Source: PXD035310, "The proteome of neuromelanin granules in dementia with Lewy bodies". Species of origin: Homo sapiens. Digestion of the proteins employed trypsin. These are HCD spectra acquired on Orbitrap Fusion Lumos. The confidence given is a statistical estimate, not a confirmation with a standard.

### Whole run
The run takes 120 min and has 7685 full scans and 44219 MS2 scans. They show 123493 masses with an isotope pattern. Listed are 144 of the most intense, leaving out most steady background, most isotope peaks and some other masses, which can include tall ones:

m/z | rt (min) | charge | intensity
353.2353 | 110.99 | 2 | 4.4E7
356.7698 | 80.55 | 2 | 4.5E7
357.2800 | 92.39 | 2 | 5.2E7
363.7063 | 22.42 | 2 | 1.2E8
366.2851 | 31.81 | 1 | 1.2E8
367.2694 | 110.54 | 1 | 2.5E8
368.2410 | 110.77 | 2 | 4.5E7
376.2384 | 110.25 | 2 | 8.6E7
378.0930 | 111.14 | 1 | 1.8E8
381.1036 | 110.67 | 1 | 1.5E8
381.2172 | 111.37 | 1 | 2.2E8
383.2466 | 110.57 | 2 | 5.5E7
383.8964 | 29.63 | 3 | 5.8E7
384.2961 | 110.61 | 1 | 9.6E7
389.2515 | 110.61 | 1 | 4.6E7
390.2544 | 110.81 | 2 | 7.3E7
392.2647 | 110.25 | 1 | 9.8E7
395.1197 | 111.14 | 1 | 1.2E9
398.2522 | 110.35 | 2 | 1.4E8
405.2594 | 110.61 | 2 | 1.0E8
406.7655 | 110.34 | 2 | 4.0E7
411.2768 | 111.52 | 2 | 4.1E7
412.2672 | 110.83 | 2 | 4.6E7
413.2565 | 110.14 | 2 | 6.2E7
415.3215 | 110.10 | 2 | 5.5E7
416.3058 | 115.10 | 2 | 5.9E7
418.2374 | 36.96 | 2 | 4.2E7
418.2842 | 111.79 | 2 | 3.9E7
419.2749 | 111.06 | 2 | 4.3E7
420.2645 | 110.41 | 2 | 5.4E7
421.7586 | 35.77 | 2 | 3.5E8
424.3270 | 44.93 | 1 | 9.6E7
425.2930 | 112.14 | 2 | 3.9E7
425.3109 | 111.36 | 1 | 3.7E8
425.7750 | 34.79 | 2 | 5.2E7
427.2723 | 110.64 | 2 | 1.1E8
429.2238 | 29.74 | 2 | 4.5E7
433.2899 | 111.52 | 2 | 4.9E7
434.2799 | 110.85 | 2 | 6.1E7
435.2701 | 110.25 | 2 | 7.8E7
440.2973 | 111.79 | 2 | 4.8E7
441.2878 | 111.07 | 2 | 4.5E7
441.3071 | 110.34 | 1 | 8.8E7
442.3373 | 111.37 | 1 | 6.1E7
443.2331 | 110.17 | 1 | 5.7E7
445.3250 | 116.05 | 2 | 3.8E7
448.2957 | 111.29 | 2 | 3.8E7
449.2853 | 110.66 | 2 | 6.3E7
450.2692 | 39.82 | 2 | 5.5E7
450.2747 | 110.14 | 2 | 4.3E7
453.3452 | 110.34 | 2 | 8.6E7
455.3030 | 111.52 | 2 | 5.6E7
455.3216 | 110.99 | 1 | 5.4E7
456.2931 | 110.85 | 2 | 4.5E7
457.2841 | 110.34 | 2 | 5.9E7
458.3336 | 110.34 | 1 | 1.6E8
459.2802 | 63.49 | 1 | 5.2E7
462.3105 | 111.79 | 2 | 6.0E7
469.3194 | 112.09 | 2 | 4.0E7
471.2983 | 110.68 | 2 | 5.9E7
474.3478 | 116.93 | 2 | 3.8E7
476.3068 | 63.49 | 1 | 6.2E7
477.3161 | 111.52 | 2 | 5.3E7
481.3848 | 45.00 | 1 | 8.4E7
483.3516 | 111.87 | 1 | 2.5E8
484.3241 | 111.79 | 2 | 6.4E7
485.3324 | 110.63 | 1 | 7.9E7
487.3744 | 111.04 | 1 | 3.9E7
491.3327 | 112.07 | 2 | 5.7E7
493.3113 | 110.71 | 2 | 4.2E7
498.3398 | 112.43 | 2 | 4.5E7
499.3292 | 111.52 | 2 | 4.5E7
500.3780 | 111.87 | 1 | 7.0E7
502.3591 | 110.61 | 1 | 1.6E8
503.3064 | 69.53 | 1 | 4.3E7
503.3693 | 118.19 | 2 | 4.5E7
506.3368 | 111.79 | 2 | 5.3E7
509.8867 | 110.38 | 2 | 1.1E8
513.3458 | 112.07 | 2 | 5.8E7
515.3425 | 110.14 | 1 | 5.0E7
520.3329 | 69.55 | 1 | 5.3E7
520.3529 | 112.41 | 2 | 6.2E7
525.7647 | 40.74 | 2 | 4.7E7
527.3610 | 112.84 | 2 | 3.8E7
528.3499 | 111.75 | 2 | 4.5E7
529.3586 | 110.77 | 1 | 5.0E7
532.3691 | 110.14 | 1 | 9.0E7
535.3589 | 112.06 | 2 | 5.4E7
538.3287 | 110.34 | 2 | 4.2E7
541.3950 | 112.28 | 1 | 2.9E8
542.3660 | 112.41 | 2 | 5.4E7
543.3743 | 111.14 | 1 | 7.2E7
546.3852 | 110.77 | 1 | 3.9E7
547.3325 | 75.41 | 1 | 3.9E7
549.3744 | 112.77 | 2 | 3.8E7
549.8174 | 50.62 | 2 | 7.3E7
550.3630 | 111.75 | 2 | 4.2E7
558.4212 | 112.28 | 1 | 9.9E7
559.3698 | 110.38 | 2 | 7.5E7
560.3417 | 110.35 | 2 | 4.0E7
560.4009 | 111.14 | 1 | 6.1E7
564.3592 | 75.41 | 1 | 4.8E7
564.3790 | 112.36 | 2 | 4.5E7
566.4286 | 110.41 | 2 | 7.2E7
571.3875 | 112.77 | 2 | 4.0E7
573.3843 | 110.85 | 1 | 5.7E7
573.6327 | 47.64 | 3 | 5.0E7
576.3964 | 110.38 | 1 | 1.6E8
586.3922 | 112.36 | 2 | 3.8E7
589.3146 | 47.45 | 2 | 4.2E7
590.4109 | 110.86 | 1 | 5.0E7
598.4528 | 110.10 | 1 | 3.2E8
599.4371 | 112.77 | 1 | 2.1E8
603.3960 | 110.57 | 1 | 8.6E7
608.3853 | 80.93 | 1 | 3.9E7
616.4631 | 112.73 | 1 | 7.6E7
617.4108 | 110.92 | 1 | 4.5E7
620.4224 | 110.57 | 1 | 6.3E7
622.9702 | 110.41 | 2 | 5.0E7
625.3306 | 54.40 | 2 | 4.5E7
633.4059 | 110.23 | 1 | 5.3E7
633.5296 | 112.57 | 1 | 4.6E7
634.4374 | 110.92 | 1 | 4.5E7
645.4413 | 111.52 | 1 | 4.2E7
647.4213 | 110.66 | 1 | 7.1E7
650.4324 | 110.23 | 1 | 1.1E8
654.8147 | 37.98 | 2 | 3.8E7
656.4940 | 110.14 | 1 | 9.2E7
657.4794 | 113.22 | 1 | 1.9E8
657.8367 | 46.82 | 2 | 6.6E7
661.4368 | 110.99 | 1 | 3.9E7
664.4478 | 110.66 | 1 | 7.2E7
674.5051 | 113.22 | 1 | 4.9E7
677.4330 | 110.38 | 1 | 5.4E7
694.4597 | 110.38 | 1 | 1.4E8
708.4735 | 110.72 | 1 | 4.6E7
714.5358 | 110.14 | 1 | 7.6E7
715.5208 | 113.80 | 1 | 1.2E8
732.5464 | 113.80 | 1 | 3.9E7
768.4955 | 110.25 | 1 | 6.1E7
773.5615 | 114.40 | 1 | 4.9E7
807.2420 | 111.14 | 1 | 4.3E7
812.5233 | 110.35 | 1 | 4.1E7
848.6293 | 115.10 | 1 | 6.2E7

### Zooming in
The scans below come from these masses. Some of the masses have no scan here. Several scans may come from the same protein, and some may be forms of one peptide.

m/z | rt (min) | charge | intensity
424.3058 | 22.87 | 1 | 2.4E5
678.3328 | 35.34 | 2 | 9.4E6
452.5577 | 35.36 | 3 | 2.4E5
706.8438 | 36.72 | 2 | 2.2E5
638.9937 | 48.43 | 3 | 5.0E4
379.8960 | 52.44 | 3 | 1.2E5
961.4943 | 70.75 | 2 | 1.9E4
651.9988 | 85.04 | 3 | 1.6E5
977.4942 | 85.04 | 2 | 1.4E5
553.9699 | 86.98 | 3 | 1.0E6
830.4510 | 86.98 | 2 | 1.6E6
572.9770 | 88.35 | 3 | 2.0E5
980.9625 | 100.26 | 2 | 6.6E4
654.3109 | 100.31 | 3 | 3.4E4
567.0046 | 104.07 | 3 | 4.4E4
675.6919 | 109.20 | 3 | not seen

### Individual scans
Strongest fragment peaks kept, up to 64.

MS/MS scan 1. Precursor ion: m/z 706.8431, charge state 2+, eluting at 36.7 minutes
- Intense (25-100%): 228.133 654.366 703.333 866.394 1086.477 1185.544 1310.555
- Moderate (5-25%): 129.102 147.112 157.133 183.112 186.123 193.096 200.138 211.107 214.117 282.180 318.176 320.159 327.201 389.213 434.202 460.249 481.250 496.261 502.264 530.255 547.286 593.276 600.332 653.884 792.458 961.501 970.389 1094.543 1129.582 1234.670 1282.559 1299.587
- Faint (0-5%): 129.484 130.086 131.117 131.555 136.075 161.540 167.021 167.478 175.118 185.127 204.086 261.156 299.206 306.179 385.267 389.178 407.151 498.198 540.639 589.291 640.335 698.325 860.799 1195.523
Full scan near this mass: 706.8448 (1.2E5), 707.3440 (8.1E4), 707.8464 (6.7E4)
Peptide: no peptide assigned

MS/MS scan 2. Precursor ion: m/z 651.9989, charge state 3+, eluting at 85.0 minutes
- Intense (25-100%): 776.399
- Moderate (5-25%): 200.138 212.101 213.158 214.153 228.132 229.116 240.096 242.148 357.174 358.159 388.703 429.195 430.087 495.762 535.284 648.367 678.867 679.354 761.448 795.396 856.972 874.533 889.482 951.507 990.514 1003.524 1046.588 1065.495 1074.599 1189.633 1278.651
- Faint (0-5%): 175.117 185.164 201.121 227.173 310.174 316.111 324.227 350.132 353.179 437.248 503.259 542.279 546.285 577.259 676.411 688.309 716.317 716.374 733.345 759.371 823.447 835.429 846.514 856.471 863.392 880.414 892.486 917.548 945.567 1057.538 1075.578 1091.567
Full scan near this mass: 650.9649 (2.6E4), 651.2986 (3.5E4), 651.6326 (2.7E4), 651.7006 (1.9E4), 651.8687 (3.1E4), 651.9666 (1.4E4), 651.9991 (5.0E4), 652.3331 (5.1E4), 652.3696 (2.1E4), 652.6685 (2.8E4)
Peptide: NLEGYVGFANLPNQVYR (high)
From: Septin-7 (SEPTIN7, Q16181)
Annotated peaks: 776.40 y6, 200.14 a2, 388.70 y6²⁺, 228.13 b2, 1003.52 y8, 679.35 y5, 889.48 y7, 212.10 internal PN, 1278.65 y11, 357.17 b3, 1065.50 b10, 175.12 y1, 577.26 b5, 759.37 y6-NH3, 1057.54 y9-NH3, 716.32 b7-NH3, 437.25 y3, 733.35 b7, 880.41 b8, 350.13 internal EGY, 863.39 b8-NH3
Probably co-isolated: IDEAILITWTK (2+, m/z 651.87): 229.12 b2, 358.16 b3, 429.20 b4, 535.28 y4, 542.28 b5, 648.37 y5, 761.45 y6, 874.53 y7, 945.57 y8, 1189.63 y10

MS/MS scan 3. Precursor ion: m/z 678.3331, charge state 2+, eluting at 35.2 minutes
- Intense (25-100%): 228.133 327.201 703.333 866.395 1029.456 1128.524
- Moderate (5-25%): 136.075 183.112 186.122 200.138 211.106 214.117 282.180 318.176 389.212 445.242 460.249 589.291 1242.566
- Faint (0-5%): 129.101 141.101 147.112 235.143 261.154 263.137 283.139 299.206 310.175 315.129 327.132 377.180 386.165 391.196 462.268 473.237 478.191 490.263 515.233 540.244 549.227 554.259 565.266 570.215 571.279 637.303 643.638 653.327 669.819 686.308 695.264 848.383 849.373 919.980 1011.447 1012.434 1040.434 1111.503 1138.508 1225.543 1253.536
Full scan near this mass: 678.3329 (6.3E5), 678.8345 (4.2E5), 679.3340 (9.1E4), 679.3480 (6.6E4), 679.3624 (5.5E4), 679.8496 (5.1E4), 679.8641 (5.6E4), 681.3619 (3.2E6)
Peptide: INVYYNEAAGNK (high)
From: Tubulin beta-2A chain (TUBB2A, Q13885)
Annotated peaks: 1029.46 y9, 228.13 b2, 866.40 y8, 1128.52 y10, 327.20 b3, 703.33 y7, 1242.57 y11, 389.21 y4, 211.11 b2-NH3, 460.25 y5, 318.18 y3, 186.12 internal NV-CO, 589.29 y6, 214.12 internal NV, 136.08 imm(Y), 200.14 a2, 377.18 internal NVY, 1012.43 y9-NH3, 235.14 internal VY-CO, 462.27 a4, 490.26 b4, 849.37 y8-NH3, 129.10 y1-H2O, 263.14 internal VY, 147.11 y1, 1111.50 y10-NH3, 686.31 y7-NH3, 669.82 prec-NH3²⁺, 473.24 b4-NH3, 515.23 y9²⁺, 1011.45 y9-H2O, 299.21 a3, 261.15 y2, 1225.54 y11-NH3, 315.13 internal NEA, 310.18 b3-NH3, 540.24 internal NVYY, 478.19 internal YNEA, 848.38 y8-H2O, 653.33 b5, 570.22 internal YYNE, 327.13 internal YY, 571.28 y6-H2O, 386.17 internal NEAA

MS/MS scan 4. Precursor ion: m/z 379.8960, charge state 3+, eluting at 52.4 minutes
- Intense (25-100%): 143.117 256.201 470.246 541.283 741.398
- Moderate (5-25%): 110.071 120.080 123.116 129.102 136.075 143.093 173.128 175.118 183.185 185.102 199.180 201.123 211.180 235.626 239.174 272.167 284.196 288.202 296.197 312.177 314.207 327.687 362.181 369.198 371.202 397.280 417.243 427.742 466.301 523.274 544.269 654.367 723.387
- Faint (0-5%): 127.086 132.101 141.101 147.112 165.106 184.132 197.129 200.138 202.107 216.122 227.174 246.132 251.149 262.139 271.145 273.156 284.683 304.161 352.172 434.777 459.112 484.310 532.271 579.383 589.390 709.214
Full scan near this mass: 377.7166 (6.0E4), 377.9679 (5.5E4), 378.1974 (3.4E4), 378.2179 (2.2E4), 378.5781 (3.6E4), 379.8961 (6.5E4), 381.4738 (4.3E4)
Peptide: (cam)-ILISLATGHR (medium)
From: Annexin A6 (ANXA6, P08133), if the peptide is right
Annotated peaks: 143.12 a1, 741.40 y7, 541.28 y5, 470.25 y4, 256.20 a2, 284.20 b2, 175.12 y1, 369.20 y3, 199.18 internal LI-CO, 654.37 y6, 173.13 internal IS-CO, 201.12 internal IS, 723.39 y7-H2O, 466.30 b4-H2O, 397.28 b3, 235.63 y4²⁺, 296.20 internal LIS-H2O, 371.20 y7²⁺, 110.07 imm(H), 312.18 y2, 185.10 y3²⁺, 327.69 y6²⁺, 314.21 internal LIS, 427.74 y8²⁺, 523.27 y5-H2O, 484.31 b4, 227.17 internal LI, 271.15 y5²⁺, 579.38 b5-H2O, 352.17 y3-NH3, 262.14 y5-H2O²⁺

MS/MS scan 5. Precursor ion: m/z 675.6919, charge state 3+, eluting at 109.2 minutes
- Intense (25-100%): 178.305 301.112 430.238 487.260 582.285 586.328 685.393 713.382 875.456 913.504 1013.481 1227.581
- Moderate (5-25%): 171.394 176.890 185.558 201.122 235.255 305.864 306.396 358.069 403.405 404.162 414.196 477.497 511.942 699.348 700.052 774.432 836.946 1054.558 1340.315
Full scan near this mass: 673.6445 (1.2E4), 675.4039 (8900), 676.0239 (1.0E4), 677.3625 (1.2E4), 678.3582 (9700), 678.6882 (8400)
Peptide: (cam)-DQLSVLENGVDIVVGTPGR (medium); else D(cam)QLSVLENGVDIVVGTPGR (very low)
The site of the modification is ambiguous.
From: ATP-dependent RNA helicase DDX1 (DDX1, Q92499), if the peptide is right
Annotated peaks (top candidate): 487.26 y5, 586.33 y6, 685.39 y7, 713.38 b6, 913.50 y9, 582.29 b5-H2O, 430.24 y4, 301.11 b2, 1227.58 b11, 1013.48 b9, 201.12 internal LS, 414.20 b3

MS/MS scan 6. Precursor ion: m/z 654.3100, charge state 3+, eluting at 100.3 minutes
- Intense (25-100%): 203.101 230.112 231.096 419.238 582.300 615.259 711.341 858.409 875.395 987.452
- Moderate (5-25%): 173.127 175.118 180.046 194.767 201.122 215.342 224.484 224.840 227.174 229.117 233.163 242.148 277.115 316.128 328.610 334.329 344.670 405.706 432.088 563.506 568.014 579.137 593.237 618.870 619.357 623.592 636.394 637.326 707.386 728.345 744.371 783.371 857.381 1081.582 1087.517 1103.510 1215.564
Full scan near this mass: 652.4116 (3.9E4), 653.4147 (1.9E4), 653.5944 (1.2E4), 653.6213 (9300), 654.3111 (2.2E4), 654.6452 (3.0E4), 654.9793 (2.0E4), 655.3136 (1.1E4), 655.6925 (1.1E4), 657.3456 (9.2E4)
Peptide: TESDLSIEVEFEYPFR (high)
From: Synaptophysin (SYP, P08247)
Annotated peaks: 858.41 y6, 582.30 y4, 419.24 y3, 711.34 y5, 987.45 y7, 875.40 b8, 231.10 b2, 615.26 b6-H2O, 203.10 a2, 201.12 internal LS, 175.12 y1, 1215.56 y9, 857.38 b8-H2O, 728.35 b7-H2O, 229.12 internal DL, 1103.51 b10, 277.12 internal EF, 173.13 internal LS-CO

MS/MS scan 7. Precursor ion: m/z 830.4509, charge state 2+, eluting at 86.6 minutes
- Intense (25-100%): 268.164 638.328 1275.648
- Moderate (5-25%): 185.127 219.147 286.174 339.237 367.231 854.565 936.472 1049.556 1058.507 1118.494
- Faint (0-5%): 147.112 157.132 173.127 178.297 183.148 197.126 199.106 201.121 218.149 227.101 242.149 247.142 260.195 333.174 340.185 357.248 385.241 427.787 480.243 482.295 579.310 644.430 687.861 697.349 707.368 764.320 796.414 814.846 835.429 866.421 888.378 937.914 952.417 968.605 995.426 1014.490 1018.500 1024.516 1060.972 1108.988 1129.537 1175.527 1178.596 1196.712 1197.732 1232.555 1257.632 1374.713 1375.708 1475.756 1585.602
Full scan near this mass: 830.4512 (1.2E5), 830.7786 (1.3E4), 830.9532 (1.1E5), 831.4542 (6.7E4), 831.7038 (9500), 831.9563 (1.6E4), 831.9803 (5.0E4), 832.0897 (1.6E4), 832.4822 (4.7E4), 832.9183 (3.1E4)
Peptide: ALTVPELTQQVFDAK (high)
From: Tubulin beta chain (TUBB, P07437)
Annotated peaks: 1275.65 y11, 268.16 b3-H2O, 638.33 y11²⁺, 286.17 b3, 367.23 b4-H2O, 219.15 internal VF-CO, 936.47 y8, 185.13 b2, 1049.56 y9, 157.13 a2, 687.86 y12²⁺, 579.31 y5, 218.15 y2, 1178.60 y10, 247.14 internal VF, 357.25 a4, 835.43 y7, 227.10 internal PE, 1257.63 y11-H2O, 1475.76 y13, 697.35 internal PELTQQ, 480.24 y4, 1375.71 y12 13C, 340.19 internal PEL, 147.11 y1, 707.37 y6, 1374.71 y12, 201.12 y2-NH3, 482.30 b5, 333.17 y3, 385.24 b4, 199.11 internal PE-CO, 197.13 internal VP

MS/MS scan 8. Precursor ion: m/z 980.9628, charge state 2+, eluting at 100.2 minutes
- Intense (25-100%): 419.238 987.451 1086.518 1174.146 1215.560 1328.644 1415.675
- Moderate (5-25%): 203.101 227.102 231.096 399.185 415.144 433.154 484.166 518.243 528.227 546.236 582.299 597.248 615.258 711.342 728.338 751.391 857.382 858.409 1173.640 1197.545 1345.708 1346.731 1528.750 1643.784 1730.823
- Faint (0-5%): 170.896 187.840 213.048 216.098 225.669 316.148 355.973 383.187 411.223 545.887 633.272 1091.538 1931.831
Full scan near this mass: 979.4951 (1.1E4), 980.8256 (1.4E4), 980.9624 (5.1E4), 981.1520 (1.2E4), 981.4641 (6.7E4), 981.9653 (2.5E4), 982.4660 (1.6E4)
Same neutral mass as scan 6, at another charge and at about the same time. The peaks in common include scan 6's b2, y3, y4, y5, y6, y7 and y9.
Peptide: TESDLSIEVEFEYPFR (high)
From: Synaptophysin (SYP, P08247)
Annotated peaks: 1215.56 y9, 1415.68 y11, 1086.52 y8, 987.45 y7, 1328.64 y10, 419.24 y3, 582.30 y4, 858.41 y6, 231.10 b2, 615.26 b6-H2O, 433.15 b4, 1528.75 y12, 203.10 a2, 1730.82 y14, 711.34 y5, 518.24 a5, 1643.78 y13, 528.23 b5-H2O, 546.24 b5, 857.38 b8-H2O, 415.14 b4-H2O, 1197.55 y9-H2O, 728.34 b7-H2O, 633.27 b6, 316.15 internal SDL

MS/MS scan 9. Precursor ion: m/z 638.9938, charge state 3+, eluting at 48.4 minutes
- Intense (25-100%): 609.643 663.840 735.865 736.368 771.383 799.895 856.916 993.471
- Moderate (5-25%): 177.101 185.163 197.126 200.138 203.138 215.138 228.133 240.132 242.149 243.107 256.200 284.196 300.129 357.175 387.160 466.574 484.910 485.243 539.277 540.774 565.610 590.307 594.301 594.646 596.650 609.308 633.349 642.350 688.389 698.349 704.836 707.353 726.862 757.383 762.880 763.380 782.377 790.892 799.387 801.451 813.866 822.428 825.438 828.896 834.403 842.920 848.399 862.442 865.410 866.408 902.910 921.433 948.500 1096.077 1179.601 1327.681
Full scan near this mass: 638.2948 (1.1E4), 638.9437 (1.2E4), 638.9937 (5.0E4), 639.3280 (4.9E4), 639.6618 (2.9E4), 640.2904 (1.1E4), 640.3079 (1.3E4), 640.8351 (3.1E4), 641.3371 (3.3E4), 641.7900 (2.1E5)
Peptide: TKEQASHLGGAVFSGAGNIA (fairly high)
From: Beta-synuclein (SNCB, Q16143)
Annotated peaks: 856.92 b18²⁺, 799.90 b17²⁺, 736.37 b15²⁺ 13C, 735.87 b15²⁺, 771.38 b16²⁺, 663.84 b13²⁺, 590.31 b12²⁺, 726.86 b15-H2O²⁺, 203.14 y2, 1179.60 b12, 707.35 b14²⁺, 540.77 b11²⁺, 698.35 b14-H2O²⁺, 848.40 b18-NH3²⁺, 782.38 b7, 834.40 y18-H2O²⁺, 300.13 internal GAGN, 790.89 b17-H2O²⁺, 228.13 internal NI, 200.14 internal NI-CO, 357.18 y4-NH3, 243.11 internal AGN

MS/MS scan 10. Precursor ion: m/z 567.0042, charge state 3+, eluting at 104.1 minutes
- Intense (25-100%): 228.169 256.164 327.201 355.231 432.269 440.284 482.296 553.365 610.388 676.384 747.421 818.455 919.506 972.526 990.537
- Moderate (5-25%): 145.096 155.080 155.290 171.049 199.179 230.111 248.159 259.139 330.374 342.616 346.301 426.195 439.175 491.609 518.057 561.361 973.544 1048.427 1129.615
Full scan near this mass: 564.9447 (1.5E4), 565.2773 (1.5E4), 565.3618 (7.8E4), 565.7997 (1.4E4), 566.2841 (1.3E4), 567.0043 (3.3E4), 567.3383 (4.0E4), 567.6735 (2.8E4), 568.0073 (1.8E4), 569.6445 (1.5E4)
Peptide: (cam)-VVALIGVATAADTLVTK (medium)
From: Palmitoyl-protein thioesterase ABHD10, mitochondrial (ABHD10, Q9NUJ1), if the peptide is right
Annotated peaks: 747.42 y7, 610.39 b6, 818.46 y8, 228.17 a2, 327.20 b3, 919.51 y9, 440.28 b4, 676.38 y6, 553.37 b5, 355.23 internal ALIG, 256.16 b2, 972.53 y10-H2O, 990.54 y10, 561.36 y5, 248.16 y2

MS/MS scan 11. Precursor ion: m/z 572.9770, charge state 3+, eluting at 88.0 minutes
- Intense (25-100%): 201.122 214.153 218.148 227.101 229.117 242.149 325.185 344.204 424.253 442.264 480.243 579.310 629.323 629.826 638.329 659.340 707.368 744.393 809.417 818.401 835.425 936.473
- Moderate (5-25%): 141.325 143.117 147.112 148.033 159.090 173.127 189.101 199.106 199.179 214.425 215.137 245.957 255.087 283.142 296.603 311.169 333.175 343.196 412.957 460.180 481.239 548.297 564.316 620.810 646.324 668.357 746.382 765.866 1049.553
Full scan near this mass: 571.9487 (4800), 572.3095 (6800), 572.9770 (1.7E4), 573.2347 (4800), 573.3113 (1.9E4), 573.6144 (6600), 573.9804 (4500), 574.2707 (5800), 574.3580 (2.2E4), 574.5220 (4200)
Relative to scan 7, the neutral mass is about 57.02 Da heavier. Recurring here: that scan's y3, y4, y5, y6, y7, y8, y9 and y11²⁺. Moved by the same mass: that scan's b2 to 242.15, b3 to 343.20, b4 to 442.26.
Peptide: (cam)-ALTVPELTQQVFDAK (medium)
From: Tubulin beta chain (TUBB, P07437), if the peptide is right
Annotated peaks: 214.15 a2, 424.25 b4-H2O, 707.37 y6, 579.31 y5, 325.19 b3-H2O, 201.12 y2-NH3, 629.83 y11-H2O²⁺ 13C, 480.24 y4, 936.47 y8, 242.15 b2, 629.32 y11-H2O²⁺, 835.43 y7, 218.15 y2, 227.10 internal PE, 818.40 y7-NH3, 442.26 b4, 638.33 y11²⁺, 668.36 b6, 1049.55 y9, 215.14 internal LT, 343.20 b3, 147.11 y1, 333.18 y3, 199.11 internal PE-CO

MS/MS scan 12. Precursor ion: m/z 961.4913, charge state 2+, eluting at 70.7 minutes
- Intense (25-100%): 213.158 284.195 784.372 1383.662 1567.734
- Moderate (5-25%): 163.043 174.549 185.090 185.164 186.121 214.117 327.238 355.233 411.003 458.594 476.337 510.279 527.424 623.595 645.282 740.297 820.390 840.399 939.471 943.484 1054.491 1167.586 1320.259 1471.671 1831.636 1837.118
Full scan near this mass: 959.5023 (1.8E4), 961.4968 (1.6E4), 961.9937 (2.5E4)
Peptide: VLAAPSSELDVNTDIYSK (fairly high)
From: Neurotensin receptor type 1 (NTSR1, P30989)
Annotated peaks: 1567.73 y14, 284.20 b3, 784.37 y14²⁺, 213.16 b2, 1383.66 y12, 185.16 a2, 939.47 y8, 840.40 y7, 1167.59 y10, 355.23 b4, 1054.49 y9, 214.12 internal VN, 327.24 a4, 510.28 y4, 185.09 internal PS, 186.12 internal VN-CO

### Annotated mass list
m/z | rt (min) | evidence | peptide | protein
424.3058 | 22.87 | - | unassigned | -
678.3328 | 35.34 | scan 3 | INVYYNEAAGNK | TUBB2A
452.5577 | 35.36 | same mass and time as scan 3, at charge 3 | INVYYNEAAGNK | TUBB2A
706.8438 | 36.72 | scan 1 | unassigned | -
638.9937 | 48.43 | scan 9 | TKEQASHLGGAVFSGAGNIA | SNCB
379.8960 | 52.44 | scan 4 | (cam)-ILISLATGHR (uncertain) | ANXA6, if the peptide is right
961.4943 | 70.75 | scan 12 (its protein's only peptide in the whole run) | VLAAPSSELDVNTDIYSK | NTSR1 (rests on one peptide)
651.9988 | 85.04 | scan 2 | NLEGYVGFANLPNQVYR | SEPTIN7
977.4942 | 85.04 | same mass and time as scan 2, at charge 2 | NLEGYVGFANLPNQVYR | SEPTIN7
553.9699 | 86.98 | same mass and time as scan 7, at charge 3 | ALTVPELTQQVFDAK | TUBB
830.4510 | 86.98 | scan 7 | ALTVPELTQQVFDAK | TUBB
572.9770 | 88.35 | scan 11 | (cam)-ALTVPELTQQVFDAK (uncertain) | TUBB, if the peptide is right
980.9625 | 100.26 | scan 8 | TESDLSIEVEFEYPFR | SYP
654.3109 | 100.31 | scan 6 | TESDLSIEVEFEYPFR | SYP
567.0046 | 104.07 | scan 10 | (cam)-VVALIGVATAADTLVTK (uncertain) | ABHD10, if the peptide is right
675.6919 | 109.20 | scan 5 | (cam)-DQLSVLENGVDIVVGTPGR (uncertain) | DDX1, if the peptide is right